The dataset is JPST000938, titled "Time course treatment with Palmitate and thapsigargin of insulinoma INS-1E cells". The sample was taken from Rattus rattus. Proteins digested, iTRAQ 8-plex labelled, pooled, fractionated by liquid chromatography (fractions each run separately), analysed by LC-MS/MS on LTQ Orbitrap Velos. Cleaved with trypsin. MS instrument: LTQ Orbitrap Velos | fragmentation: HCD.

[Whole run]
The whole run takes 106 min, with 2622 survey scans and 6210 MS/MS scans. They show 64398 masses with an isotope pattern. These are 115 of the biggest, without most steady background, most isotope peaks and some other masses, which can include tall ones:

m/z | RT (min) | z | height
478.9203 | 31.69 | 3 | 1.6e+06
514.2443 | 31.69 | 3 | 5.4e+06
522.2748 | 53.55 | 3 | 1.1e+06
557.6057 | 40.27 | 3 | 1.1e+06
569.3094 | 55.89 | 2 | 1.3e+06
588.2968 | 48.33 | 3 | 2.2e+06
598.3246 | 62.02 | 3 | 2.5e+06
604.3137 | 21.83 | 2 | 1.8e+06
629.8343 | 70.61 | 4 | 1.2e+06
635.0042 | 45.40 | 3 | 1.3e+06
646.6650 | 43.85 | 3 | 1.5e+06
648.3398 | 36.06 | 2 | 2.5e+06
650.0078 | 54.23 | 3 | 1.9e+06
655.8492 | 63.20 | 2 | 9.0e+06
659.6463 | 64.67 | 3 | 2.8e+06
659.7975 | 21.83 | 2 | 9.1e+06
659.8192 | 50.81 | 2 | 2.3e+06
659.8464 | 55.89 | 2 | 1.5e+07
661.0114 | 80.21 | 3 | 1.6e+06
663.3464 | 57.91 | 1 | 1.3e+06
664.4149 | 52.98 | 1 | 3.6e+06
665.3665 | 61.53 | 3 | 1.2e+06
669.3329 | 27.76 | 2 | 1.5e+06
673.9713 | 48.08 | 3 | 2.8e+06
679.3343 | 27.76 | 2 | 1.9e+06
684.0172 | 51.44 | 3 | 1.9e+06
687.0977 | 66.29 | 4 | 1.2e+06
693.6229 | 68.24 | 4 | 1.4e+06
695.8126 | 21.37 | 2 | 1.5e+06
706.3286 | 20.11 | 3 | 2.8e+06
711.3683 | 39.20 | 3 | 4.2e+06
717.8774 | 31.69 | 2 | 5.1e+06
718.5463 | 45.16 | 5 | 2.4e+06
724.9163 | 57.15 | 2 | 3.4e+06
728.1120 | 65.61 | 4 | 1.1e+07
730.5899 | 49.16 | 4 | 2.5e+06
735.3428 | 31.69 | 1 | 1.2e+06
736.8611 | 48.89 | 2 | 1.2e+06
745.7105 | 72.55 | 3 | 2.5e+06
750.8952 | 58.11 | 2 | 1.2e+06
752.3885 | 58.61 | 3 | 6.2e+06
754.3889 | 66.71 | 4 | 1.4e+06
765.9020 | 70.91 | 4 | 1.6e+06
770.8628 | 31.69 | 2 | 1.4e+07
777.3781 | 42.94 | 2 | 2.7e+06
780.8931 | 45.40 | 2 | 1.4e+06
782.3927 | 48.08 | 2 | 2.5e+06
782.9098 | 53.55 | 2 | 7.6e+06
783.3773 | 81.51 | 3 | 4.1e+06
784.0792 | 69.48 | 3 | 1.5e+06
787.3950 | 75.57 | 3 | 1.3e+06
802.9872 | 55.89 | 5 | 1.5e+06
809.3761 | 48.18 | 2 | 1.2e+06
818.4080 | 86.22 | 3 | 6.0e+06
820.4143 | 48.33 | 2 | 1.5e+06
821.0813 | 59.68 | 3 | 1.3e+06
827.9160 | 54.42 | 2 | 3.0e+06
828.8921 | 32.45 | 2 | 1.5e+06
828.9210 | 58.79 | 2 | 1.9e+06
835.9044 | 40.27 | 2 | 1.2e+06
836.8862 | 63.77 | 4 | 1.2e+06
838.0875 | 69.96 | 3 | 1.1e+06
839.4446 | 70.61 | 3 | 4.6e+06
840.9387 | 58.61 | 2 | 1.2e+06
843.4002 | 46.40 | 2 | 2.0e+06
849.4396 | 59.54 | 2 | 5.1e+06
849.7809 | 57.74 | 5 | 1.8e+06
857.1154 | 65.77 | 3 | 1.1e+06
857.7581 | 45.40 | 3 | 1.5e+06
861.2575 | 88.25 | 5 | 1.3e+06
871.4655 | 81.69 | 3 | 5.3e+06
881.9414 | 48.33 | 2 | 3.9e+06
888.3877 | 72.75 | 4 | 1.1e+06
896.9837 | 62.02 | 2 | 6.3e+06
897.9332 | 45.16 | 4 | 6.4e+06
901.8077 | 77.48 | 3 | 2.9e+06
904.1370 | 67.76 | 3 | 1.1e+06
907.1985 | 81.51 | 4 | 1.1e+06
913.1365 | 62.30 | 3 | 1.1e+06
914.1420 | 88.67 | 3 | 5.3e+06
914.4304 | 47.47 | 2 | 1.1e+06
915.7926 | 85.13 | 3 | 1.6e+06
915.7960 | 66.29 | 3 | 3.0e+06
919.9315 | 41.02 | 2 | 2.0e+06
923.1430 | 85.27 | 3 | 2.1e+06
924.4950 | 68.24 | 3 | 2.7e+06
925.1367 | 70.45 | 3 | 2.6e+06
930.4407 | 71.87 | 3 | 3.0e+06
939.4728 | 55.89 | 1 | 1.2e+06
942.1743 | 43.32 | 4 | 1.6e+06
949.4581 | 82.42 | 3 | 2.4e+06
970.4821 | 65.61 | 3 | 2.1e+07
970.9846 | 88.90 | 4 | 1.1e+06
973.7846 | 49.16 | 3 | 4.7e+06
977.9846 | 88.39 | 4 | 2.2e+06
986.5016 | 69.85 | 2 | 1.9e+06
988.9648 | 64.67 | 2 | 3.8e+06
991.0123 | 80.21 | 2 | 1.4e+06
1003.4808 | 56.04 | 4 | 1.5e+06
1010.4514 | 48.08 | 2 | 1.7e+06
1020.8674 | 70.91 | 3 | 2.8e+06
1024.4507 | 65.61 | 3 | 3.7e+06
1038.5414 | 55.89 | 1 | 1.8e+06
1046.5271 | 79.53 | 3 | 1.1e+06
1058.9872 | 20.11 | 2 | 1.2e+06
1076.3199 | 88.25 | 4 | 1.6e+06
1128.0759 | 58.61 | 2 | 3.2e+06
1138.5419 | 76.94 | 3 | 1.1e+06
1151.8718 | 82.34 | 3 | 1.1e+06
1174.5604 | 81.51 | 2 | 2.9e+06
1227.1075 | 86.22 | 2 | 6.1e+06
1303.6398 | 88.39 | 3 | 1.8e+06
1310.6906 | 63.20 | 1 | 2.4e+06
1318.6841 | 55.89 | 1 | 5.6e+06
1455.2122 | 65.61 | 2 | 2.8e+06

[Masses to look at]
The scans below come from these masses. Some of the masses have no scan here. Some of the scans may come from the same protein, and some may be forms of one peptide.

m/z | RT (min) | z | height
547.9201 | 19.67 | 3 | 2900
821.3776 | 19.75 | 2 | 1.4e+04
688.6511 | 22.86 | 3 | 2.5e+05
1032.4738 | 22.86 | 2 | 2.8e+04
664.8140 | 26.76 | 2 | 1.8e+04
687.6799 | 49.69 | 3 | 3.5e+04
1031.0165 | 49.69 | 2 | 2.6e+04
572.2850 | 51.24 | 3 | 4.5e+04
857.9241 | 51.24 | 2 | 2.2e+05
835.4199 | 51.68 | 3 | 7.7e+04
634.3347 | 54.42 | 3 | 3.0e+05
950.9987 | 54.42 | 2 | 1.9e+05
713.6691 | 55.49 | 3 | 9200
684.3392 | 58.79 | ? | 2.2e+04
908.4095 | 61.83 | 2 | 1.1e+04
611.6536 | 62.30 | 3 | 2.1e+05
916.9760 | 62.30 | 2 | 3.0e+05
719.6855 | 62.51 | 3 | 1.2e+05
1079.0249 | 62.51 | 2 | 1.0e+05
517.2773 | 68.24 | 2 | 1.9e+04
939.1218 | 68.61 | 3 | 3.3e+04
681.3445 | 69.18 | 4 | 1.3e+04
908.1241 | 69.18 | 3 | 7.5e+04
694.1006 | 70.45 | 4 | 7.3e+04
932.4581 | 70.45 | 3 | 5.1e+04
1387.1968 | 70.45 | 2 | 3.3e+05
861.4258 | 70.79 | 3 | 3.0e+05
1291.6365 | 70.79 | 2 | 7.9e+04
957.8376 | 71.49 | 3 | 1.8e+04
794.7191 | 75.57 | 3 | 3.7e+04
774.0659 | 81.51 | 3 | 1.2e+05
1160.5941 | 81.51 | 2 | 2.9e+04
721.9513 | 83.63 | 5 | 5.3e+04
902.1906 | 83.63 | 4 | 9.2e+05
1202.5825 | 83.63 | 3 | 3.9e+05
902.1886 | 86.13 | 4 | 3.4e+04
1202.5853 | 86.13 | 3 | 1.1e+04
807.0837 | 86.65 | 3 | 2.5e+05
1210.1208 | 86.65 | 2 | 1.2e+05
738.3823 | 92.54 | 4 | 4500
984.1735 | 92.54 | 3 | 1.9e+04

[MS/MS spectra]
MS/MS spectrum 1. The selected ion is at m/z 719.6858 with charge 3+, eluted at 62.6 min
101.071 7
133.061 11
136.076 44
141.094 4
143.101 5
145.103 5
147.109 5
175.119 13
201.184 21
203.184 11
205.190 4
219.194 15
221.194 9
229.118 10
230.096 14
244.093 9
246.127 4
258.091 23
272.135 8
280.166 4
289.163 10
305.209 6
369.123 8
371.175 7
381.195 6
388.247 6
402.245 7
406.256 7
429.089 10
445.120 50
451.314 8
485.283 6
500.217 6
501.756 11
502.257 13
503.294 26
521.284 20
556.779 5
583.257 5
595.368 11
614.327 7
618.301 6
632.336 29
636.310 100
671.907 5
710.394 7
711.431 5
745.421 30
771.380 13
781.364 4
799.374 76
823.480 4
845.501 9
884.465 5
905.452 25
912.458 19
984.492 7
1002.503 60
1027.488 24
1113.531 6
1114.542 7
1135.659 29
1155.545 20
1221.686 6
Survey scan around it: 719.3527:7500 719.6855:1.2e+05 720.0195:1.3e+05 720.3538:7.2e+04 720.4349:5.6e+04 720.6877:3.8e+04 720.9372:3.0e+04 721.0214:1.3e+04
Explained peaks: 175.119 y1 | 289.163 y2 | 402.245 y3 | 503.294 y4 | 632.336 y5 | 745.421 y6 | 905.452 y7 | 1002.503 y8 | 501.756 y8++ | 406.256 b1 | 521.284 b2 | 636.310 b3 | 799.374 b4 | 912.458 b5 | 1027.488 b6 | 1155.545 b7 | 272.135 y2-NH3 | 485.283 y4-H2O | 614.327 y5-H2O | 984.492 y8-H2O | 1113.531 y9-NH3 | 556.779 y9-H2O++ | 618.301 b3-H2O | 781.364 b4-H2O | 771.380 a4 | 884.465 a5 | 229.118 LD internal | 230.096 PC[Carbamidomethyl]-CO internal | 244.093 DQ internal | 258.091 PC[Carbamidomethyl] internal | 371.175 PC[Carbamidomethyl]L internal | 500.217 PC[Carbamidomethyl]LE internal | 101.071 imm Q | 136.076 imm Y | 305.209 whole tag | 502.257 y8++ M+1 | 1114.542 y9-NH3 M+1
Assignment: [iTRAQ8plex]-TDDYLDQPC[Carbamidomethyl]LETINR (prob. 0.99)

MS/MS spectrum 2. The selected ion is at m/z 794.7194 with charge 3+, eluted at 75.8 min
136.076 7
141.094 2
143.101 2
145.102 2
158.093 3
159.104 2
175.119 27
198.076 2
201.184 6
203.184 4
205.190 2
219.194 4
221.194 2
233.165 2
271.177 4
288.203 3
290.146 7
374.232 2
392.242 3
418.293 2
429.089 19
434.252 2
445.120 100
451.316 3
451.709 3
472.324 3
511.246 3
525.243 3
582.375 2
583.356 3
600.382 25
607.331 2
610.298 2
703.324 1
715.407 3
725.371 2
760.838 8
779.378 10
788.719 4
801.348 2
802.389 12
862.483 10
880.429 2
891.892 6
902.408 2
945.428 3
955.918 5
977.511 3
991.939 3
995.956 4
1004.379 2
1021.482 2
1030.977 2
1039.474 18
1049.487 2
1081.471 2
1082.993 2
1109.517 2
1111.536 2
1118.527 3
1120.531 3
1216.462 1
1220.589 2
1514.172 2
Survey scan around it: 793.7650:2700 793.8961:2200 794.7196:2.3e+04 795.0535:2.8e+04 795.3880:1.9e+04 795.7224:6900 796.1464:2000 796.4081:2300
Explained peaks: 175.119 y1 | 288.203 y2 | 472.324 y4 | 600.382 y5 | 715.407 y6 | 862.483 y7 | 977.511 y8 | 1220.589 y11 | 945.428 y17++ | 995.956 y18++ | 392.242 b1 | 607.331 b3 | 801.348 b5 | 902.408 b6 | 1049.487 b7 | 158.093 y1-NH3 | 271.177 y2-NH3 | 583.356 y5-NH3 | 1021.482 a7 | 788.719 p-H2O+++
Assignment: [iTRAQ8plex]-STNGDTFLGGEDFDQALLR and a sodium ion in place of a proton (+21.982 Da), position not fixed by the fragments (prob. 0.90)

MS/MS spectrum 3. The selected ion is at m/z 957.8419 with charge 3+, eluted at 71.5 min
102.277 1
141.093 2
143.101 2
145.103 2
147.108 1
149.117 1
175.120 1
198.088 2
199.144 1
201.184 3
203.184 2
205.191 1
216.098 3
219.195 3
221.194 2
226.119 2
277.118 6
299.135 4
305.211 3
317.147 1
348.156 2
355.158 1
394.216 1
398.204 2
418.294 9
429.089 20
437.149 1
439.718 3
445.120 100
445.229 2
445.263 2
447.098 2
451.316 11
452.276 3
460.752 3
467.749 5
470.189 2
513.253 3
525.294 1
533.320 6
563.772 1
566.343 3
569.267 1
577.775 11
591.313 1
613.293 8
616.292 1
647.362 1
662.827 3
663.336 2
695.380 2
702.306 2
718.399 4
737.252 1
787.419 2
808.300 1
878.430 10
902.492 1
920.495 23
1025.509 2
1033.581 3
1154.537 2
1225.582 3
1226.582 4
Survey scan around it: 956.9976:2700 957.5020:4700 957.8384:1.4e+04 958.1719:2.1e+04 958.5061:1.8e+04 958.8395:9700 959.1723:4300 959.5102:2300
Explained peaks: 451.316 y1 | 566.343 y2 | 695.380 y3 | 920.495 y5 | 460.752 y5++ | 1033.581 y6 | 418.294 b1 | 533.320 b2 | 647.362 b3 | 718.399 b4 | 878.430 b5 | 1025.509 b6 | 1154.537 b7 | 1225.582 b8 | 902.492 y5-H2O | 299.135 TNT-H2O internal | 317.147 TNT internal | 348.156 FEA internal | 355.158 PQE internal | 437.149 C[Carbamidomethyl]FE internal | 470.189 PQED internal | 305.211 whole tag | 1226.582 b8 M+1
Assignment: [iTRAQ8plex]-IN[Deamidated]NAC[Carbamidomethyl]FEAVVVTNTIPQEDK[iTRAQ8plex] (prob. 0.95)

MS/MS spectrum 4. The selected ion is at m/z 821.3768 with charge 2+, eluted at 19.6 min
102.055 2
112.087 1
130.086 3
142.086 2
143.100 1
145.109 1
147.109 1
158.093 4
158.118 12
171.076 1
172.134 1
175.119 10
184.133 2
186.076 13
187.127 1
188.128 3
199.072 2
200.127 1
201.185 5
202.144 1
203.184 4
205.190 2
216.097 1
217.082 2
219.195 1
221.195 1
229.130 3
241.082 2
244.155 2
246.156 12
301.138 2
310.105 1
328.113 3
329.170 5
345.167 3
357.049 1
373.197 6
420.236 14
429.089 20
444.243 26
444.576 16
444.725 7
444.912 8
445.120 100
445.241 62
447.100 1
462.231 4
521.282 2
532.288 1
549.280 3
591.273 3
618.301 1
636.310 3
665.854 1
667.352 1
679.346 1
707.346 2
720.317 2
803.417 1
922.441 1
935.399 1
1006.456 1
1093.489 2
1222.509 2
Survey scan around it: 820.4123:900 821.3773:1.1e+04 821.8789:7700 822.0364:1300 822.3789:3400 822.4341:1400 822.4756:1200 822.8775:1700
Explained peaks: 175.119 y1 | 246.156 y2 | 462.231 y4 | 591.273 y5 | 720.317 y6 | 935.399 y8 | 1006.456 y9 | 1093.489 y10 | 1222.509 y11 | 420.236 b1 | 549.280 b2 | 636.310 b3 | 707.346 b4 | 922.441 b6 | 158.093 y1-NH3 | 229.130 y2-NH3 | 618.301 b3-H2O | 521.282 a2 | 679.346 a4 | 102.055 imm E | 112.087 imm R-NH3
Assignment: [iTRAQ8plex]-DESASQEESEAR (prob. 0.99)

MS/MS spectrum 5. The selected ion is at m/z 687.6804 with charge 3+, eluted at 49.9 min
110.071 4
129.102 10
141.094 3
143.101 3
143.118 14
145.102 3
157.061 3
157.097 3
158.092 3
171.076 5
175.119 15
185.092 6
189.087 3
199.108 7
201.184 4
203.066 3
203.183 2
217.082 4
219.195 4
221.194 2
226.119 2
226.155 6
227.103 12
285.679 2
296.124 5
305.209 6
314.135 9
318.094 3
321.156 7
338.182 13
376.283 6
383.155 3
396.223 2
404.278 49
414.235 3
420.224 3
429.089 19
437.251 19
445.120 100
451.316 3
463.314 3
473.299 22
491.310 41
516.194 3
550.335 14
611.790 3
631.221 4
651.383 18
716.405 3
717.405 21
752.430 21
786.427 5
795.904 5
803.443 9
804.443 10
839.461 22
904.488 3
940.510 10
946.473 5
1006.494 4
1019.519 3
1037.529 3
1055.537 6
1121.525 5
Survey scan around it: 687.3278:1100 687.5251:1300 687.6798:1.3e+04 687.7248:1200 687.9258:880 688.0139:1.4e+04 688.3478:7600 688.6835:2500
Explained peaks: 175.119 y1 | 338.182 y2 | 437.251 y3 | 550.335 y4 | 651.383 y5 | 752.430 y6 | 839.461 y7 | 940.510 y8 | 1055.537 y9 | 404.278 b1 | 491.310 b2 | 717.405 b4 | 804.443 b5 | 1006.494 b7 | 1121.525 b8 | 158.092 y1-NH3 | 321.156 y2-NH3 | 1037.529 y9-H2O | 473.299 b2-H2O | 786.427 b5-H2O | 376.283 a1 | 463.314 a2 | 157.097 SP-CO internal | 171.076 TS-H2O internal | 185.092 SP internal | 189.087 TS internal | 199.108 PE-CO internal | 203.066 SD internal | 217.082 ES internal | 227.103 PE internal | 296.124 SPE-H2O internal | 314.135 SPE internal | 318.094 SDD internal | 516.194 PESSD internal | 631.221 PESSDD internal | 305.209 whole tag
Assignment: [iTRAQ8plex]-VSPESSDDTSTTIVYR (prob. 0.99)

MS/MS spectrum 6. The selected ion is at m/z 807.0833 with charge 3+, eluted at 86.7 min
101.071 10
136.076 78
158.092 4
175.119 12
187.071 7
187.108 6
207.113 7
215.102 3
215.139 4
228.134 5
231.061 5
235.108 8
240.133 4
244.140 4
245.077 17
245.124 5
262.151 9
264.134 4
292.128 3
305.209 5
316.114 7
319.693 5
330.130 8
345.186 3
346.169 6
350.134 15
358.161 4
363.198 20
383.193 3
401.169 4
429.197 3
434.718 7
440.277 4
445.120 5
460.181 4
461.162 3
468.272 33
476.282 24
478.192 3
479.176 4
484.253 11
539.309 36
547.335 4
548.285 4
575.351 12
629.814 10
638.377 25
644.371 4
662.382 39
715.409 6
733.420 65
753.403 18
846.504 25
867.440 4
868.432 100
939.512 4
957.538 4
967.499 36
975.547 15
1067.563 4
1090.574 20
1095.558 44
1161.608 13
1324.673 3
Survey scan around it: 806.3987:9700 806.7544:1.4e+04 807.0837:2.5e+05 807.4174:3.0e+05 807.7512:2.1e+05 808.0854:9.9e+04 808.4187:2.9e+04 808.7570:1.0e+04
Explained peaks: 175.119 y1 | 262.151 y2 | 363.198 y3 | 476.282 y4 | 575.351 y5 | 662.382 y6 | 733.420 y7 | 846.504 y8 | 975.547 y9 | 1090.574 y10 | 1161.608 y11 | 1324.673 y12 | 468.272 b1 | 539.309 b2 | 638.377 b3 | 753.403 b4 | 868.432 b5 | 967.499 b6 | 1095.558 b7 | 158.092 y1-NH3 | 244.140 y2-H2O | 245.124 y2-NH3 | 345.186 y3-H2O | 346.169 y3-NH3 | 644.371 y6-H2O | 715.409 y7-H2O | 957.538 y9-H2O | 440.277 a1 | 939.512 a6 | 1067.563 a7 | 187.071 AD internal | 187.108 SV internal | 207.113 YA-CO internal | 215.102 VD internal | 215.139 LT internal | 228.134 VQ internal | 231.061 DD internal | 235.108 YA internal | 245.077 DE internal | 264.134 QY-CO internal | 292.128 QY internal | 316.114 ADE internal | 330.130 VDD internal | 350.134 YAD internal | 358.161 DEI internal | 401.169 AVDD internal | 429.197 VDDV internal | 478.192 QYAD internal | 479.176 YADE internal | 101.071 imm Q | 136.076 imm Y | 305.209 whole tag
Assignment: [iTRAQ8plex]-YAVDDVQYADEIASVLTSR (prob. 0.99)

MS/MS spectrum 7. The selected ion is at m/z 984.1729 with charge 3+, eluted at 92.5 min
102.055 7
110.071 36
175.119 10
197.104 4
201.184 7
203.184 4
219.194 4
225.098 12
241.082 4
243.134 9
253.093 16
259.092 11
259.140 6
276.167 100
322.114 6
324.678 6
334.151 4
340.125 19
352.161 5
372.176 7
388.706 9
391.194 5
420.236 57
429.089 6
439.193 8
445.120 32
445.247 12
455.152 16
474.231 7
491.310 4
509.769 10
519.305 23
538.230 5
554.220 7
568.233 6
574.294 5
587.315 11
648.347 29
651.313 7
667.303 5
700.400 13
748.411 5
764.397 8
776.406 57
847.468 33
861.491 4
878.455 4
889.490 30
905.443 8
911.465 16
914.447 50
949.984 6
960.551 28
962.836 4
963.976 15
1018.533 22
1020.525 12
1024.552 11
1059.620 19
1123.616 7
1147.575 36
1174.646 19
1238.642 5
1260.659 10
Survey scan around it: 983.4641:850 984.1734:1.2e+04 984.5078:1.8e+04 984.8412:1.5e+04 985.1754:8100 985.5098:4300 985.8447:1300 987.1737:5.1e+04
Explained peaks: 175.119 y1 | 276.167 y2 | 391.194 y3 | 538.230 y4 | 651.313 y5 | 764.397 y6 | 911.465 y7 | 1024.552 y8 | 1123.616 y9 | 1238.642 y10 | 420.236 b1 | 519.305 b2 | 648.347 b3 | 776.406 b4 | 889.490 b5 | 1018.533 b6 | 1147.575 b7 | 1260.659 b8 | 914.447 b13++ | 963.976 b14++ | 1020.525 b15++ | 259.140 y2-NH3 | 474.231 y4-CH4SO | 587.315 y5-CH4SO | 700.400 y6-CH4SO | 847.468 y7-CH4SO | 960.551 y8-CH4SO | 1059.620 y9-CH4SO | 1174.646 y10-CH4SO | 905.443 b13-H2O++ | 491.310 a2 | 748.411 a4 | 861.491 a5 | 962.836 p-CH4SO+++ | 197.104 SH-CO internal | 225.098 SH internal | 241.082 EE-H2O internal | 243.134 LE internal | 253.093 HD internal | 259.092 EE internal | 322.114 DSH-H2O internal | 340.125 DSH internal | 352.161 HDV internal | 372.176 LEE internal | 439.193 SHDV internal | 455.152 DSHD internal | 102.055 imm E | 110.071 imm H
Assignment: [iTRAQ8plex]-DVEQLEELIDSHDVIFLLM[Oxidation]DTR (prob. 0.99)

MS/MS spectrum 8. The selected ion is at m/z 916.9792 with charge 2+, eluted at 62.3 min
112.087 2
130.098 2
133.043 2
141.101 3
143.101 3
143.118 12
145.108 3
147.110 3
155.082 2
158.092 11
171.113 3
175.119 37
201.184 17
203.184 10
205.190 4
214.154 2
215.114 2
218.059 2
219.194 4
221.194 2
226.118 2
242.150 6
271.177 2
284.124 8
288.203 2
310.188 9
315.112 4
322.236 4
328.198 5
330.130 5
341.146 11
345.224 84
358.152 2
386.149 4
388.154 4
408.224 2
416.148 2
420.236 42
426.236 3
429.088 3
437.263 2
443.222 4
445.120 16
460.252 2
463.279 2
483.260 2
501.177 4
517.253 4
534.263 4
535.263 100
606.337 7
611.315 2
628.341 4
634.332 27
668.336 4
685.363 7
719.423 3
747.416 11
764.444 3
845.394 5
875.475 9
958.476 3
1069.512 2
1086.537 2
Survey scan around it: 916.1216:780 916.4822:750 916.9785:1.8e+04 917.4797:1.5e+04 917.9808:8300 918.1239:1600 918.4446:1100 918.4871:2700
Explained peaks: 175.119 y1 | 288.203 y2 | 345.224 y3 | 460.252 y4 | 628.341 y6 | 685.363 y7 | 845.394 y8 | 958.476 y9 | 1086.537 y10 | 420.236 b1 | 535.263 b2 | 634.332 b3 | 747.416 b4 | 875.475 b5 | 158.092 y1-NH3 | 271.177 y2-NH3 | 328.198 y3-NH3 | 443.222 y4-NH3 | 611.315 y6-NH3 | 668.336 y7-NH3 | 1069.512 y10-NH3 | 517.253 b2-H2O | 606.337 a3 | 719.423 a4 | 143.118 GI-CO internal | 155.082 GP internal | 171.113 GI internal | 214.154 IQ-CO internal | 218.059 C[Carbamidomethyl]G internal | 226.118 GPA internal | 242.150 IQ internal | 284.124 PAD internal | 315.112 C[Carbamidomethyl]GP internal | 341.146 GPAD internal | 386.149 C[Carbamidomethyl]GPA internal | 112.087 imm R-NH3 | 133.043 imm C(cam)
Assignment: [iTRAQ8plex]-DDVIQIC[Carbamidomethyl]GPADGIR (prob. 0.99)

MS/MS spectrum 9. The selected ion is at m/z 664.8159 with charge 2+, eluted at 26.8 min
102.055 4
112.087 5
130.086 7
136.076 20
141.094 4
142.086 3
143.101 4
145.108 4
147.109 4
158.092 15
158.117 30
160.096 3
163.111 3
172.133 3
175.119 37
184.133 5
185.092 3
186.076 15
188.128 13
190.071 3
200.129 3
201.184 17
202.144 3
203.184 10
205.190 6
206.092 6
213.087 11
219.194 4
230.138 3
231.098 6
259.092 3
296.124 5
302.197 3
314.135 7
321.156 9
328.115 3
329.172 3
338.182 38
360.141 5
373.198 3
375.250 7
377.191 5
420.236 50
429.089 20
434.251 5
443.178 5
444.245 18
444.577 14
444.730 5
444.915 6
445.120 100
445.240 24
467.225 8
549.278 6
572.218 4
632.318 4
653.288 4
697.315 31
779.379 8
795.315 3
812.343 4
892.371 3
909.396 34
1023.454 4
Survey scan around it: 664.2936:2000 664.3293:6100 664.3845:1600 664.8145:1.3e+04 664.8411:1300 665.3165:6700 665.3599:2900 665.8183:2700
Explained peaks: 175.119 y1 | 338.182 y2 | 467.225 y3 | 697.315 y5 | 812.343 y6 | 909.396 y7 | 420.236 b1 | 632.318 b3 | 158.092 y1-NH3 | 321.156 y2-NH3 | 795.315 y6-NH3 | 892.371 y7-NH3 | 296.124 PDT-H2O internal | 314.135 PDT internal | 360.141 TEE internal | 443.178 PDTE internal | 572.218 PDTEE internal | 102.055 imm E | 112.087 imm R-NH3 | 136.076 imm Y
Assignment: [iTRAQ8plex]-DPDTEEYR (prob. 0.99)

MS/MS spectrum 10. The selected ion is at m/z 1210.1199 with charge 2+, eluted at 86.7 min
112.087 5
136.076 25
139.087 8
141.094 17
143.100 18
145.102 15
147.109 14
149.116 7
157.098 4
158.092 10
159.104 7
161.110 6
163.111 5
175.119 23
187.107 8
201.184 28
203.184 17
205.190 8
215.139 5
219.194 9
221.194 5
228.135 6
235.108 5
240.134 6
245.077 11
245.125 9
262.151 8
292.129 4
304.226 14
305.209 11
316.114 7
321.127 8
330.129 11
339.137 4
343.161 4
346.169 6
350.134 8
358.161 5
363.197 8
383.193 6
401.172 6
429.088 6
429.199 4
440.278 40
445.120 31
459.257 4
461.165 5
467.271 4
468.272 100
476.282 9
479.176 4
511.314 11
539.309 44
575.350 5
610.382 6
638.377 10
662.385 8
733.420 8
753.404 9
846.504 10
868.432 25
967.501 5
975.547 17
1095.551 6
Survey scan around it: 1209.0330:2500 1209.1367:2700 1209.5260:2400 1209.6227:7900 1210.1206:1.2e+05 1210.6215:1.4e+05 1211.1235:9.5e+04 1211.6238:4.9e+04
The same neutral mass as scan 6, at another charge and at about the same time. Recurring here: scan 6's y2, y3, y4, y5, y6, y7, y8 and y9.
Explained peaks: 175.119 y1 | 262.151 y2 | 363.197 y3 | 476.282 y4 | 575.350 y5 | 662.385 y6 | 733.420 y7 | 846.504 y8 | 975.547 y9 | 468.272 b1 | 539.309 b2 | 638.377 b3 | 753.404 b4 | 868.432 b5 | 967.501 b6 | 1095.551 b7 | 158.092 y1-NH3 | 245.125 y2-NH3 | 346.169 y3-NH3 | 459.257 y4-NH3 | 440.278 a1 | 511.314 a2 | 610.382 a3 | 187.107 SV internal | 215.139 LT internal | 228.135 VQ internal | 235.108 YA internal | 245.077 DE internal | 292.129 QY internal | 316.114 ADE internal | 330.129 VDD internal | 343.161 DVQ internal | 350.134 YAD internal | 358.161 DEI internal | 401.172 AVDD internal | 429.199 VDDV internal | 479.176 YADE internal | 112.087 imm R-NH3 | 136.076 imm Y | 305.209 whole tag
Assignment: [iTRAQ8plex]-YAVDDVQYADEIASVLTSR (prob. 0.99)

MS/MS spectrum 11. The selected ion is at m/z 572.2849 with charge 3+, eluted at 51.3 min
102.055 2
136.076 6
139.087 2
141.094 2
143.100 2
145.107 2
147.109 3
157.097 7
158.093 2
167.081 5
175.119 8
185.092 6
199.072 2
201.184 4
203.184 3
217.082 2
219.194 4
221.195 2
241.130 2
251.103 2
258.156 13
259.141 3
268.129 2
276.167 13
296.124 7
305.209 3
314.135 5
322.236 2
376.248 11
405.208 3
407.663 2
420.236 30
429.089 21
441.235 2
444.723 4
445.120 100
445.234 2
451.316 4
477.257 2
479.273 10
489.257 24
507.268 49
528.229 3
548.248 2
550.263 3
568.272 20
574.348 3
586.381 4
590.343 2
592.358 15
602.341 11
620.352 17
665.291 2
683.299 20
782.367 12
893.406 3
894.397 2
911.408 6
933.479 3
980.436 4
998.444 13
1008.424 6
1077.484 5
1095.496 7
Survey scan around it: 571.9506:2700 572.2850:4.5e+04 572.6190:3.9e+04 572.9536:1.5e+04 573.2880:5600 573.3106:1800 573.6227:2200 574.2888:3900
Explained peaks: 175.119 y1 | 276.167 y2 | 405.208 y3 | 568.272 y4 | 683.299 y5 | 782.367 y6 | 911.408 y7 | 998.444 y8 | 1095.496 y9 | 548.248 y9++ | 420.236 b1 | 507.268 b2 | 620.352 b3 | 933.479 b6 | 158.093 y1-NH3 | 258.156 y2-H2O | 259.141 y2-NH3 | 550.263 y4-H2O | 665.291 y5-H2O | 893.406 y7-H2O | 980.436 y8-H2O | 1077.484 y9-H2O | 489.257 b2-H2O | 602.341 b3-H2O | 479.273 a2 | 592.358 a3 | 157.097 PS-CO internal | 167.081 PS-H2O internal | 185.092 PS internal | 199.072 SE-H2O internal | 217.082 SE internal | 296.124 PSE-H2O internal | 314.135 PSE internal | 528.229 PSEVD internal | 102.055 imm E | 136.076 imm Y | 305.209 whole tag | 894.397 y7-H2O M+1
Assignment: [iTRAQ8plex]-DSIPSEVDYETR (prob. 0.99)

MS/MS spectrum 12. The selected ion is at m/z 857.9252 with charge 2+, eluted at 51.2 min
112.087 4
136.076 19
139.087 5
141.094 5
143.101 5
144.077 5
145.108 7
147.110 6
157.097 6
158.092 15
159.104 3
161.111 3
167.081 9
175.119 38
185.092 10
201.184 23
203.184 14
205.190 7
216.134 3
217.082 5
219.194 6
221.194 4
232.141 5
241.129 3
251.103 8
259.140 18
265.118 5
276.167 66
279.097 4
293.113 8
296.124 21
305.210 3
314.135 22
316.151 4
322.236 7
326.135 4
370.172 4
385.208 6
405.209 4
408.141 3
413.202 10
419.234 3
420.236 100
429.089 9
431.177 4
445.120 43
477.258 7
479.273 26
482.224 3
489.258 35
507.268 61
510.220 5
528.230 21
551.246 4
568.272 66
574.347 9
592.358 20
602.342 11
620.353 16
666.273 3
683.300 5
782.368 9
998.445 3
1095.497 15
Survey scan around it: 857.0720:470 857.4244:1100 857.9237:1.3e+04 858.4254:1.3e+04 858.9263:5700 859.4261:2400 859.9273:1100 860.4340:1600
The same neutral mass as scan 11, in a different charge state and at about the same time. Recurring here: that scan's y1, y2, y3, y4, y5, y6, y8 and y9.
Explained peaks: 175.119 y1 | 276.167 y2 | 405.209 y3 | 568.272 y4 | 683.300 y5 | 782.368 y6 | 998.445 y8 | 1095.497 y9 | 420.236 b1 | 507.268 b2 | 620.353 b3 | 158.092 y1-NH3 | 259.140 y2-NH3 | 551.246 y4-NH3 | 666.273 y5-NH3 | 489.258 b2-H2O | 602.342 b3-H2O | 479.273 a2 | 592.358 a3 | 157.097 PS-CO internal | 167.081 PS-H2O internal | 185.092 PS internal | 217.082 SE internal | 251.103 DY-CO internal | 265.118 YE-CO internal | 279.097 DY internal | 293.113 YE internal | 296.124 PSE-H2O internal | 314.135 PSE internal | 316.151 SEV internal | 385.208 SIPS internal | 408.141 DYE internal | 413.202 PSEV internal | 431.177 SEVD internal | 528.230 PSEVD internal | 112.087 imm R-NH3 | 136.076 imm Y | 305.210 whole tag
Assignment: [iTRAQ8plex]-DSIPSEVDYETR (prob. 0.99)

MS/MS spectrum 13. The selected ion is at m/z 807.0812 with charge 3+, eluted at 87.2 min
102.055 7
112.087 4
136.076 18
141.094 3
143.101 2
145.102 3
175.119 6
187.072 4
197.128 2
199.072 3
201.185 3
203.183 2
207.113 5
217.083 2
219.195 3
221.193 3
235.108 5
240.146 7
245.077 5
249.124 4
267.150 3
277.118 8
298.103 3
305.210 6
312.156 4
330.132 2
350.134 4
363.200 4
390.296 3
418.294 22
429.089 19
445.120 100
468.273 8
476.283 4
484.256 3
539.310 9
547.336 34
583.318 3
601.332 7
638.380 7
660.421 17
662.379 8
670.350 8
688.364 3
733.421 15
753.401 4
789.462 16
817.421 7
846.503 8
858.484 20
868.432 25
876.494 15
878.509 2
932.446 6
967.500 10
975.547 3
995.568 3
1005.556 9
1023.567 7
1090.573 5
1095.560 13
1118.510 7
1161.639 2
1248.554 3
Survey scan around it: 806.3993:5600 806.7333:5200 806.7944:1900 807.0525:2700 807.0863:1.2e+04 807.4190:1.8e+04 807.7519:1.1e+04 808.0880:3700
The same neutral mass as scan 10, in a different charge state and at about the same time. Recurring here: scan 10's b7, y1, y3, y4, y6, y7, y8 and y9.
Explained peaks: 175.119 y1 | 363.200 y3 | 476.283 y4 | 662.379 y6 | 733.421 y7 | 846.503 y8 | 975.547 y9 | 1090.573 y10 | 468.273 b1 | 539.310 b2 | 638.380 b3 | 753.401 b4 | 868.432 b5 | 967.500 b6 | 1095.560 b7 | 932.446 y17-NH3++ | 330.132 VDD internal | 350.134 YAD internal | 102.055 imm E | 112.087 imm R-NH3 | 136.076 imm Y | 305.210 whole tag
Assignment: [iTRAQ8plex]-YAVDDVQYADEIASVLTSR (prob. 0.99)

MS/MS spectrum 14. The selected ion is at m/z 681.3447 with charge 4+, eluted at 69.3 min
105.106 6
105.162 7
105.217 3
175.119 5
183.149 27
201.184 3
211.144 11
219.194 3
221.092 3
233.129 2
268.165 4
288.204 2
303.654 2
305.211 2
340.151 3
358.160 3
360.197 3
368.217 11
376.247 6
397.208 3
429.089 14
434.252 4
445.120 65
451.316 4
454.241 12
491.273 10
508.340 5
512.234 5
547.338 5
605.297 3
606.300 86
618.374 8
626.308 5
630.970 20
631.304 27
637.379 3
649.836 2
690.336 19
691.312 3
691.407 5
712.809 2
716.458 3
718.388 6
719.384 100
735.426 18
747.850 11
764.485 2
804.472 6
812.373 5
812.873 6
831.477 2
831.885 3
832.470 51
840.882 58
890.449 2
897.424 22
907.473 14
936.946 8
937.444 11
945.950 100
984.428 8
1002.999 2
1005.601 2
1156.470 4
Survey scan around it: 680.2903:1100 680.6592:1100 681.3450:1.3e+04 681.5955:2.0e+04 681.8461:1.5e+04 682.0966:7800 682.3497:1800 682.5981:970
Explained peaks: 175.119 y1 | 288.204 y2 | 735.426 y6 | 368.217 y6++ | 907.473 y8 | 454.241 y8++ | 626.308 y11++ | 690.336 y12++ | 747.850 y13++ | 812.373 y14++ | 840.882 y15++ | 897.424 y16++ | 945.950 y17++ | 630.970 y17+++ | 376.247 b1 | 491.273 b2 | 606.300 b3 | 719.384 b4 | 832.470 b5 | 890.449 y8-NH3 | 831.885 y15-H2O++ | 936.946 y17-H2O++ | 937.444 y17-NH3++ | 804.472 a5 | 183.149 LP-CO internal | 211.144 LP internal | 268.165 PLG internal | 397.208 PLGE internal | 512.234 PLGED internal | 305.211 whole tag | 631.304 y17+++ M+1 | 812.873 y14++ M+1
Assignment: [iTRAQ8plex]-ADDLLPLGEDQTQDGDFGSRLR (prob. 0.99)

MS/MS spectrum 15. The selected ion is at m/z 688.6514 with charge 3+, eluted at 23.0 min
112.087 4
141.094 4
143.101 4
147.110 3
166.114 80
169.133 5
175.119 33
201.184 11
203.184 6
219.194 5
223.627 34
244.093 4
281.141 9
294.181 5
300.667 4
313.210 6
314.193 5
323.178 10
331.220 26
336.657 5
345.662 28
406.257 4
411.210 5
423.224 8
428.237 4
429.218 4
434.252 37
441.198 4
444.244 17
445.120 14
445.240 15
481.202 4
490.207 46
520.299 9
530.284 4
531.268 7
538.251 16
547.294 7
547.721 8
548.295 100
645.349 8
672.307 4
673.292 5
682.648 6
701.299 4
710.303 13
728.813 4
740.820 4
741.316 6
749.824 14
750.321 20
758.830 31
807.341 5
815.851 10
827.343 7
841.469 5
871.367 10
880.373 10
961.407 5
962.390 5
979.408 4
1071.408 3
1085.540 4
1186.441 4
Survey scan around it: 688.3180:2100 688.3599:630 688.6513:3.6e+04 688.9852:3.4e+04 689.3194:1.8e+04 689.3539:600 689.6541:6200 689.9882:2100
Explained peaks: 175.119 y1 | 331.220 y2 | 166.114 y2++ | 223.627 y3++ | 281.141 y4++ | 345.662 y5++ | 979.408 y8 | 490.207 y8++ | 547.721 y9++ | 710.303 y12++ | 758.830 y13++ | 815.851 y14++ | 434.252 b1 | 548.295 b2 | 645.349 b3 | 841.469 b5 | 1085.540 b7 | 313.210 y2-H2O | 314.193 y2-NH3 | 428.237 y3-H2O | 429.218 y3-NH3 | 672.307 y5-H2O | 673.292 y5-NH3 | 336.657 y5-H2O++ | 962.390 y8-NH3 | 481.202 y8-H2O++ | 701.299 y12-H2O++ | 749.824 y13-H2O++ | 750.321 y13-NH3++ | 807.341 y14-NH3++ | 530.284 b2-H2O | 531.268 b2-NH3 | 406.257 a1 | 520.299 a2 | 682.648 p-H2O+++ | 294.181 PPV internal | 423.224 PPVE internal | 441.198 PVED internal | 538.251 PPVED internal | 112.087 imm R-NH3
Assignment: [iTRAQ8plex]-ENPPVEDSSDEDDRR (prob. 0.99)

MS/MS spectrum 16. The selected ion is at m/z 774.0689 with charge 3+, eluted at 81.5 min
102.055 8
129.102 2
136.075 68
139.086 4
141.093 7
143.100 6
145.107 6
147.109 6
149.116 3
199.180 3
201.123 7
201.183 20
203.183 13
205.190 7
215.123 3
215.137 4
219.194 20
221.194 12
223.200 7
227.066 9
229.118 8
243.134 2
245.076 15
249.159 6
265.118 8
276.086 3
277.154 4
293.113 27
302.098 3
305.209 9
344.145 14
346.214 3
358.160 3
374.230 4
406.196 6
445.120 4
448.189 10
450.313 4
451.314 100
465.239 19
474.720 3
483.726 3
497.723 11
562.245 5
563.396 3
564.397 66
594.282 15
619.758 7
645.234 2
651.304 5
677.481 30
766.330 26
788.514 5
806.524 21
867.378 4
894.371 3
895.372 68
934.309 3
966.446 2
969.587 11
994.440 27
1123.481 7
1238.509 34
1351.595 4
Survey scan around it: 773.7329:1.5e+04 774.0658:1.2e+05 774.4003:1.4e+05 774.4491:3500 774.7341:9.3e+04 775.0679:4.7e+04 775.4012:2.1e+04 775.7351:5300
Explained peaks: 451.314 y1 | 564.397 y2 | 677.481 y3 | 806.524 y4 | 969.587 y5 | 465.239 b1 | 594.282 b2 | 651.304 b3 | 766.330 b4 | 895.372 b5 | 994.440 b6 | 1123.481 b7 | 1238.509 b8 | 1351.595 b9 | 788.514 y4-H2O | 867.378 a5 | 966.446 a6 | 201.123 EV-CO internal | 215.137 EL-CO internal | 227.066 DE-H2O internal | 229.118 EV internal | 243.134 EL internal | 245.076 DE internal | 249.159 LY-CO internal | 265.118 YE-CO internal | 277.154 LY internal | 293.113 YE internal | 302.098 EGD internal | 344.145 DEV internal | 358.160 EVE internal | 406.196 LYE internal | 102.055 imm E | 136.075 imm Y | 305.209 whole tag
Assignment: [iTRAQ8plex]-C[Carbamidomethyl]EGDEVEDLYELLK[iTRAQ8plex] (prob. 0.99)

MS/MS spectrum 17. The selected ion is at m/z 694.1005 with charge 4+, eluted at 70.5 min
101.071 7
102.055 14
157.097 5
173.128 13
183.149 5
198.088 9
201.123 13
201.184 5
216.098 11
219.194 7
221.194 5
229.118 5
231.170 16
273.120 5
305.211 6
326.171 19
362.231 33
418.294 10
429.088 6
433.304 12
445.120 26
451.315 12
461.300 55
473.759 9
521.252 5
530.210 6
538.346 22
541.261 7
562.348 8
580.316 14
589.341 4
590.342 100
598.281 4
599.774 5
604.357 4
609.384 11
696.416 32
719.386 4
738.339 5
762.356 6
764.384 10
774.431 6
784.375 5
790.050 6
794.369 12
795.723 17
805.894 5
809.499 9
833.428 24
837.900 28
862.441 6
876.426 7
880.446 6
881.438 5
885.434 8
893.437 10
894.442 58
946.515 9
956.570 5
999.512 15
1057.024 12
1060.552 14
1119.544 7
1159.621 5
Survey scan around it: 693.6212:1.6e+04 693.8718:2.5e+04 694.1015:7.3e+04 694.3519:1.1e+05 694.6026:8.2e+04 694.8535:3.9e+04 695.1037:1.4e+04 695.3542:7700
Explained peaks: 231.170 y2 | 885.434 y17++ | 362.231 b1 | 461.300 b2 | 590.342 b3 | 774.431 b5 | 1119.544 b8 | 764.384 b12++ | 837.900 b13++ | 894.442 b14++ | 999.512 b16++ | 1057.024 b17++ | 876.426 y17-H2O++ | 433.304 a2 | 562.348 a3 | 173.128 LS-CO internal | 198.088 SQ-H2O internal | 201.123 LS internal | 216.098 SQ internal | 229.118 VE internal | 273.120 SQG internal | 326.171 VEP internal | 530.210 PSTED internal | 541.261 PLDSQ internal | 598.281 PLDSQG internal | 101.071 imm Q | 102.055 imm E | 305.211 whole tag
Assignment: [iTRAQ8plex]-GVEPSTEDLSAHM[Oxidation]LPLDSQGASLV (prob. 0.99)
Probable co-eluting peptide: [iTRAQ8plex]-LGEDNINVVEGNEQFISASK[iTRAQ8plex] (4+, m/z 693.62): 451.315 y1 | 538.346 y2 | 604.357 b3 | 609.384 y3 | 696.416 y4 | 719.386 b4 | 809.499 y5 | 833.428 b5 | 946.515 b6 | 956.570 y6 | 1060.552 b7 | 1159.621 b8

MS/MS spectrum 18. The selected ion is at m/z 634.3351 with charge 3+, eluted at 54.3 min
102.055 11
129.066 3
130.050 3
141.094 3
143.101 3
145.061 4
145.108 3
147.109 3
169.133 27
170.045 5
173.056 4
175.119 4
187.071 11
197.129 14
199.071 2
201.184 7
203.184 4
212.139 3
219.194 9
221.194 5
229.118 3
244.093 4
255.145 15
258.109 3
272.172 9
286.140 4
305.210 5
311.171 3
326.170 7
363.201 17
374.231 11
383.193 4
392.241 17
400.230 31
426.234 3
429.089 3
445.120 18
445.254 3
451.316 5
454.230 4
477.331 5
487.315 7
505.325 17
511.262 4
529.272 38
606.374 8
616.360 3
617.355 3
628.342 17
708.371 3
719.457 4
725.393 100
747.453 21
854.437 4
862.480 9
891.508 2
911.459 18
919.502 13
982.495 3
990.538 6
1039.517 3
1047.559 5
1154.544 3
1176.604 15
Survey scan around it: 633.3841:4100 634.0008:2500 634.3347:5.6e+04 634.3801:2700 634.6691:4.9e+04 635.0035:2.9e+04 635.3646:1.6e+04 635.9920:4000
Explained peaks: 175.119 y1 | 272.172 y2 | 400.230 y4 | 529.272 y5 | 628.342 y6 | 725.393 y7 | 363.201 y7++ | 854.437 y8 | 911.459 y9 | 982.495 y10 | 1039.517 y11 | 1154.544 y12 | 392.241 b1 | 505.325 b2 | 747.453 b4 | 862.480 b5 | 919.502 b6 | 990.538 b7 | 1047.559 b8 | 1176.604 b9 | 255.145 y2-NH3 | 511.262 y5-H2O | 708.371 y7-NH3 | 487.315 b2-H2O | 616.360 b3-H2O | 477.331 a2 | 606.374 a3 | 719.457 a4 | 891.508 a6 | 129.066 GA internal | 145.061 N[Deamidated]G-CO internal | 169.133 PV-CO internal | 173.056 N[Deamidated]G internal | 187.071 GE internal | 197.129 PV internal | 229.118 LN[Deamidated] internal | 244.093 N[Deamidated]GA internal | 258.109 AGE internal | 286.140 LN[Deamidated]G internal | 326.170 EPV internal | 383.193 GEPV internal | 454.230 PVEGA internal | 102.055 imm E | 305.210 whole tag
Assignment: [iTRAQ8plex]-SLELN[Deamidated]GAGEPVEGAPR (prob. 0.99)

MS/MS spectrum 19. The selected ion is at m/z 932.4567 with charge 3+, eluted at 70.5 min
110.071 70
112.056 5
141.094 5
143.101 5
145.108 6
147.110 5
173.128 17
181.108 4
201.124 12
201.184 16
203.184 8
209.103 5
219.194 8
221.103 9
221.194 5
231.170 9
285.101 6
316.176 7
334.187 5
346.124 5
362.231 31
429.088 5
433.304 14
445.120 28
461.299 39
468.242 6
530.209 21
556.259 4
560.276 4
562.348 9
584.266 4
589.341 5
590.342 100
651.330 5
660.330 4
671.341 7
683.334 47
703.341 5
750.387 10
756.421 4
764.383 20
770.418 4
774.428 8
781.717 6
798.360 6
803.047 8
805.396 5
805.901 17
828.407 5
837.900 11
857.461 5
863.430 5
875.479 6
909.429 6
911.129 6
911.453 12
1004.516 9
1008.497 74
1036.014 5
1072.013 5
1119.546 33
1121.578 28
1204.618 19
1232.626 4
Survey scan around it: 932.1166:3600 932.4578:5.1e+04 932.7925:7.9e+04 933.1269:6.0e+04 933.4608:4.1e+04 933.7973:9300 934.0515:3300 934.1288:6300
Explained peaks: -
Assignment: no confident match

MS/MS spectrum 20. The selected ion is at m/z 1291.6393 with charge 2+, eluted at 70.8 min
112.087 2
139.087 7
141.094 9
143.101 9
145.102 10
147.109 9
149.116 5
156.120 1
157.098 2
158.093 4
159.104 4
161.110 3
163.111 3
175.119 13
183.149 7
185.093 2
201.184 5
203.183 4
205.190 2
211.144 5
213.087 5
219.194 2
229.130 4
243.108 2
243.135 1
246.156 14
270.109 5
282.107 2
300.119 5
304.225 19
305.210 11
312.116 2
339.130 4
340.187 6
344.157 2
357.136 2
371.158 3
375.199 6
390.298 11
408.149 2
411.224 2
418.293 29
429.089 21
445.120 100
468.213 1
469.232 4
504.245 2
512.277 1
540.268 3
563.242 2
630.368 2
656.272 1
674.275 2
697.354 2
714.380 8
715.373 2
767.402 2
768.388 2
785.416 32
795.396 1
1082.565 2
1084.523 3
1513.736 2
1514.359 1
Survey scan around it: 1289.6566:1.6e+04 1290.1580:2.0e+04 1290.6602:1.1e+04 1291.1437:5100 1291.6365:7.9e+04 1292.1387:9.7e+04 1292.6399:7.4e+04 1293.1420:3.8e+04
Explained peaks: 175.119 y1 | 246.156 y2 | 375.199 y3 | 504.245 y4 | 714.380 y6 | 785.416 y7 | 1084.523 y10 | 418.293 b1 | 630.368 b3 | 158.093 y1-NH3 | 229.130 y2-NH3 | 697.354 y6-NH3 | 767.402 y7-H2O | 768.388 y7-NH3 | 390.298 a1 | 270.109 PDG internal | 282.107 PSD-H2O internal | 300.119 PSD internal | 340.187 PLE internal | 344.157 TNQ internal | 357.136 PDGS internal | 371.158 PSDA internal | 411.224 APLE internal | 468.213 PSDAP internal | 469.232 PLEE internal | 540.268 PLEEA internal | 112.087 imm R-NH3 | 305.210 whole tag | 715.373 y6 M+1
Assignment: [iTRAQ8plex]-LPDGSSFTNQFPSDAPLEEAR (prob. 0.90)

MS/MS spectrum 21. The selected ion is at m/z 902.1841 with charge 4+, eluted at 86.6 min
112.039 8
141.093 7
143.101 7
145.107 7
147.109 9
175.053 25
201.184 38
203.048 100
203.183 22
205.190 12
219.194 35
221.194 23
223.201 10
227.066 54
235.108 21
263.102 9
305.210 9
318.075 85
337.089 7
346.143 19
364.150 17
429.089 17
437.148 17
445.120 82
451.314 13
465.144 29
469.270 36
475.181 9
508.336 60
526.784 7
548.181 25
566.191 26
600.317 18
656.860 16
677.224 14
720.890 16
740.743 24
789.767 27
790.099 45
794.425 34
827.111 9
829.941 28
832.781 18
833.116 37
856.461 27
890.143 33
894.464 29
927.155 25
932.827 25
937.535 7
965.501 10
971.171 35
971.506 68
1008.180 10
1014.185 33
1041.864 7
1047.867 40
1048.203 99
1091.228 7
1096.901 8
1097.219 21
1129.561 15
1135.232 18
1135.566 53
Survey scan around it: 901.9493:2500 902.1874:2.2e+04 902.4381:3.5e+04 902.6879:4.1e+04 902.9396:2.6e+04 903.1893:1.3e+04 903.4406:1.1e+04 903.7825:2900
Explained peaks: 451.314 y1 | 508.336 y2 | 937.535 y6 | 469.270 y6++ | 526.784 y7++ | 600.317 y8++ | 656.860 y9++ | 720.890 y10++ | 794.425 y11++ | 829.941 y12++ | 894.464 y13++ | 740.743 y14+++ | 789.767 y15+++ | 832.781 y16+++ | 856.461 y17+++ | 890.143 y18+++ | 932.827 y19+++ | 971.171 y20+++ | 1014.185 y21+++ | 1047.867 y22+++ | 1135.232 y24+++ | 203.048 b1 | 318.075 b2 | 465.144 b3 | 566.191 b4 | 548.181 b4-H2O | 677.224 b5-H2O | 175.053 a1 | 437.148 a3 | 235.108 DF-CO internal | 263.102 DF internal | 346.143 DFT-H2O internal | 364.150 DFT internal | 305.210 whole tag | 790.099 y15+++ M+1 | 833.116 y16+++ M+1 | 971.506 y20+++ M+1 | 1048.203 y22+++ M+1 | 1135.566 y24+++ M+1
Assignment: [Acetyl]-C[Carbamidomethyl]DFTEDQTAEFK[iTRAQ8plex]EAFQLFDRTGDGK[iTRAQ8plex] (prob. 0.99)

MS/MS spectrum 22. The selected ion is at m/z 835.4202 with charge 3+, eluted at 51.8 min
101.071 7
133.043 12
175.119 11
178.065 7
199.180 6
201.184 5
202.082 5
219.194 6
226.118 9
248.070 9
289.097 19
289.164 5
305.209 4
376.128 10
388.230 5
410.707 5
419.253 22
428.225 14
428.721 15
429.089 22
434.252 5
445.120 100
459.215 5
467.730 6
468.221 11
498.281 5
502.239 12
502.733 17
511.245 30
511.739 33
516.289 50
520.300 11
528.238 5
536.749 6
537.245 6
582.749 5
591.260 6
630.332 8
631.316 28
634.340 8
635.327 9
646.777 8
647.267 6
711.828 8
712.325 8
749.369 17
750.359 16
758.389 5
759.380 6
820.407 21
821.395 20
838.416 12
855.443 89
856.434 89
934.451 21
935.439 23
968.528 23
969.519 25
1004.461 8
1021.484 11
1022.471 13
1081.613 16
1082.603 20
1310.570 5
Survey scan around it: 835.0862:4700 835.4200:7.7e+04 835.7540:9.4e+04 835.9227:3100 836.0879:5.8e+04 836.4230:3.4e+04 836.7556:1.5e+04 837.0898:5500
Explained peaks: 175.119 y1 | 289.164 y2 | 388.230 y3 | 516.289 y4 | 630.332 y5 | 758.389 y6 | 855.443 y7 | 428.225 y7++ | 968.528 y8 | 1081.613 y9 | 419.253 b1 | 520.300 b2 | 634.340 b3 | 749.369 b4 | 820.407 b5 | 935.439 b6 | 1022.471 b7 | 1310.570 b9 | 498.281 y4-H2O | 838.416 y7-NH3 | 1004.461 b7-H2O | 376.128 SC[Carbamidomethyl]Q internal | 468.221 PQNQ internal | 101.071 imm Q | 133.043 imm C(cam) | 305.209 whole tag | 428.721 y7++ M+1 | 856.434 y7 M+1 | 969.519 y8 M+1 | 1082.603 y9 M+1
Assignment: [iTRAQ8plex]-NTNDAN[Deamidated]SC[Carbamidomethyl]QIIIPQNQVNR (prob. 0.45); alternatively [iTRAQ8plex]-NTN[Deamidated]DANSC[Carbamidomethyl]QIIIPQNQVNR (prob. 0.25); alternatively [iTRAQ8plex]-NTNDANSC[Carbamidomethyl]QIIIPQN[Deamidated]QVNR (prob. 0.15); alternatively [iTRAQ8plex]-NTNDANSC[Carbamidomethyl]Q[Deamidated]IIIPQNQVNR (prob. 0.10)
The fragments leave the site open.

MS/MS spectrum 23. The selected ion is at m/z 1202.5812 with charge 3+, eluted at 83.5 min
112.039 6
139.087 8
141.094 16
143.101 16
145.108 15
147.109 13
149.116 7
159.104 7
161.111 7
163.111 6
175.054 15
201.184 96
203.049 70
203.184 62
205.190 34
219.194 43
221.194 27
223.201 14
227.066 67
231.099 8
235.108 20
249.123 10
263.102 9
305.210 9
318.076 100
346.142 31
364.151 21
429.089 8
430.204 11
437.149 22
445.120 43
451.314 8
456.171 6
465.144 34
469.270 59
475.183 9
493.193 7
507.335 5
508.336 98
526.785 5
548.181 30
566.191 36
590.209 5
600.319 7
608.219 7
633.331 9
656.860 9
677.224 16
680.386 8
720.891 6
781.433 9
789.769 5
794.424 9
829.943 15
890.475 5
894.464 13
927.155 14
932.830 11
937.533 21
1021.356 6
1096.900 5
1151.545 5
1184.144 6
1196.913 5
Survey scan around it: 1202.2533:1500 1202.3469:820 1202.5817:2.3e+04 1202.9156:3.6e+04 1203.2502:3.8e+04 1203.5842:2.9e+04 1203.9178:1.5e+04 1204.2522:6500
Same neutral mass as scan 21, at another charge, but 3 min earlier. Shared peaks include that scan's y6++, y7++, y8++, y9++, y10++, y11++, y12++ and y13++.
Explained peaks: 451.314 y1 | 508.336 y2 | 680.386 y4 | 781.433 y5 | 937.533 y6 | 469.270 y6++ | 526.785 y7++ | 600.319 y8++ | 656.860 y9++ | 720.891 y10++ | 794.424 y11++ | 829.943 y12++ | 894.464 y13++ | 1184.144 y15++ | 1096.900 y23+++ | 203.049 b1 | 318.076 b2 | 465.144 b3 | 566.191 b4 | 548.181 b4-H2O | 677.224 b5-H2O | 1021.356 b8-H2O | 175.054 a1 | 437.149 a3 | 1196.913 p-NH3+++ | 231.099 TE internal | 235.108 DF-CO internal | 249.123 FT internal | 263.102 DF internal | 346.142 DFT-H2O internal | 364.151 DFT internal | 430.204 DRTG internal | 493.193 DFTE internal | 305.210 whole tag
Assignment: [Acetyl]-C[Carbamidomethyl]DFTEDQTAEFK[iTRAQ8plex]EAFQLFDRTGDGK[iTRAQ8plex] (prob. 0.99)

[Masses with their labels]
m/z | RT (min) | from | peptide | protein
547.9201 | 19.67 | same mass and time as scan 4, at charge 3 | [iTRAQ8plex]-DESASQEESEAR | Vasp
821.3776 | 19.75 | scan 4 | [iTRAQ8plex]-DESASQEESEAR | Vasp
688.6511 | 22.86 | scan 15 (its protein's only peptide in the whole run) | [iTRAQ8plex]-ENPPVEDSSDEDDRR | Stt3b (rests on one peptide)
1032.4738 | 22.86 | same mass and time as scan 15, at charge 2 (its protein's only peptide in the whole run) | [iTRAQ8plex]-ENPPVEDSSDEDDRR | Stt3b (rests on one peptide)
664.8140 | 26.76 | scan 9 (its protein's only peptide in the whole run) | [iTRAQ8plex]-DPDTEEYR | Tpr (rests on one peptide)
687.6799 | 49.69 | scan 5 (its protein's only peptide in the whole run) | [iTRAQ8plex]-VSPESSDDTSTTIVYR | Gls (rests on one peptide)
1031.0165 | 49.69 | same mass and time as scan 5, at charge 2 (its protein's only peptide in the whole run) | [iTRAQ8plex]-VSPESSDDTSTTIVYR | Gls (rests on one peptide)
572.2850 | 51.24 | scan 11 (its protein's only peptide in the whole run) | [iTRAQ8plex]-DSIPSEVDYETR | Usp24 (rests on one peptide)
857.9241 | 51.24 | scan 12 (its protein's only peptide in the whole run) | [iTRAQ8plex]-DSIPSEVDYETR | Usp24 (rests on one peptide)
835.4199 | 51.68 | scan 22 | [iTRAQ8plex]-NTNDAN[Deamidated]SC[Carbamidomethyl]QIIIPQNQVNR (site uncertain) | Gdi1 (or a close relative)
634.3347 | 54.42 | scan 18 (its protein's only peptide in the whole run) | [iTRAQ8plex]-SLELN[Deamidated]GAGEPVEGAPR | Strn4 (rests on one peptide)
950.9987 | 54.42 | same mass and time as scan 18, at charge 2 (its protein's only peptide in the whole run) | [iTRAQ8plex]-SLELN[Deamidated]GAGEPVEGAPR | Strn4 (rests on one peptide)
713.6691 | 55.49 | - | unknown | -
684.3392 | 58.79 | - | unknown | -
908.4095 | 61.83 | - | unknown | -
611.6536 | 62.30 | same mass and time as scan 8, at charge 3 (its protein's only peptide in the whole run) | [iTRAQ8plex]-DDVIQIC[Carbamidomethyl]GPADGIR | Tfcp2 (rests on one peptide)
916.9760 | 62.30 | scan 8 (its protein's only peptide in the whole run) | [iTRAQ8plex]-DDVIQIC[Carbamidomethyl]GPADGIR | Tfcp2 (rests on one peptide)
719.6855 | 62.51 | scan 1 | [iTRAQ8plex]-TDDYLDQPC[Carbamidomethyl]LETINR | Gdi1
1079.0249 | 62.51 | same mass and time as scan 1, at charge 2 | [iTRAQ8plex]-TDDYLDQPC[Carbamidomethyl]LETINR | Gdi1
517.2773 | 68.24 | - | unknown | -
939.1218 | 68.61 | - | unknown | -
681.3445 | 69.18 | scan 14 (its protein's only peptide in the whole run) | [iTRAQ8plex]-ADDLLPLGEDQTQDGDFGSRLR | Sart1 (rests on one peptide)
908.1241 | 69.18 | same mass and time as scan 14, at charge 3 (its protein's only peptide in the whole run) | [iTRAQ8plex]-ADDLLPLGEDQTQDGDFGSRLR | Sart1 (rests on one peptide)
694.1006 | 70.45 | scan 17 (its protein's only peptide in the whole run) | [iTRAQ8plex]-GVEPSTEDLSAHM[Oxidation]LPLDSQGASLV | Ppp1r1a (rests on one peptide)
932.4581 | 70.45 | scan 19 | unknown | -
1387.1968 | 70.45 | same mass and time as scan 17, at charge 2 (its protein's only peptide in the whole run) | [iTRAQ8plex]-GVEPSTEDLSAHM[Oxidation]LPLDSQGASLV | Ppp1r1a (rests on one peptide)
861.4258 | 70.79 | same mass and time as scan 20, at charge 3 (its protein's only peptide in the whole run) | [iTRAQ8plex]-LPDGSSFTNQFPSDAPLEEAR | Ubxn4 (rests on one peptide)
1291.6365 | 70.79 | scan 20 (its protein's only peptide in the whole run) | [iTRAQ8plex]-LPDGSSFTNQFPSDAPLEEAR | Ubxn4 (rests on one peptide)
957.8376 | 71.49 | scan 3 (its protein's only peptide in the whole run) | [iTRAQ8plex]-IN[Deamidated]NAC[Carbamidomethyl]FEAVVVTNTIPQEDK[iTRAQ8plex] | Prps1 (rests on one peptide)
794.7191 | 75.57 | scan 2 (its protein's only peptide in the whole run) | [iTRAQ8plex]-STNGDTFLGGEDFDQALLR plus a sodium ion in place of a proton (+21.982 Da), site not determined | Hspa9 (rests on one peptide)
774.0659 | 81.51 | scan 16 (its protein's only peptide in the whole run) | [iTRAQ8plex]-C[Carbamidomethyl]EGDEVEDLYELLK[iTRAQ8plex] | Dph6 (rests on one peptide)
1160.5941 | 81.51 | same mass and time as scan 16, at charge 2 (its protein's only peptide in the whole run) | [iTRAQ8plex]-C[Carbamidomethyl]EGDEVEDLYELLK[iTRAQ8plex] | Dph6 (rests on one peptide)
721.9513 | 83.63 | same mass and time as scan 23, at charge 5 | [Acetyl]-C[Carbamidomethyl]DFTEDQTAEFK[iTRAQ8plex]EAFQLFDRTGDGK[iTRAQ8plex] | Myl6
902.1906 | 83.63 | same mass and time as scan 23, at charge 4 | [Acetyl]-C[Carbamidomethyl]DFTEDQTAEFK[iTRAQ8plex]EAFQLFDRTGDGK[iTRAQ8plex] | Myl6
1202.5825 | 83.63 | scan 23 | [Acetyl]-C[Carbamidomethyl]DFTEDQTAEFK[iTRAQ8plex]EAFQLFDRTGDGK[iTRAQ8plex] | Myl6
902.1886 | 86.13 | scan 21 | [Acetyl]-C[Carbamidomethyl]DFTEDQTAEFK[iTRAQ8plex]EAFQLFDRTGDGK[iTRAQ8plex] | Myl6
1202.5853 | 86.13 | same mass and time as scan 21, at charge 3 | [Acetyl]-C[Carbamidomethyl]DFTEDQTAEFK[iTRAQ8plex]EAFQLFDRTGDGK[iTRAQ8plex] | Myl6
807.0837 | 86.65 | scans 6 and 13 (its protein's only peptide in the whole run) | [iTRAQ8plex]-YAVDDVQYADEIASVLTSR | Pepd (rests on one peptide)
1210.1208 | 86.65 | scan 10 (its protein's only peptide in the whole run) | [iTRAQ8plex]-YAVDDVQYADEIASVLTSR | Pepd (rests on one peptide)
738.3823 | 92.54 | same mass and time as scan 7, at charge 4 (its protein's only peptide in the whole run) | [iTRAQ8plex]-DVEQLEELIDSHDVIFLLM[Oxidation]DTR | Atg7 (rests on one peptide)
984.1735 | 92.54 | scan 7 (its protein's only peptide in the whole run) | [iTRAQ8plex]-DVEQLEELIDSHDVIFLLM[Oxidation]DTR | Atg7 (rests on one peptide)

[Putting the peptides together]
- Scans 1 and 22: 2 peptides of Rab GDP dissociation inhibitor alpha (Gdi1, P50398, Rattus norvegicus). These scans cover residues 194-208 and 310-328 of its 447 residues. 1 of the peptides could also come from a close relative.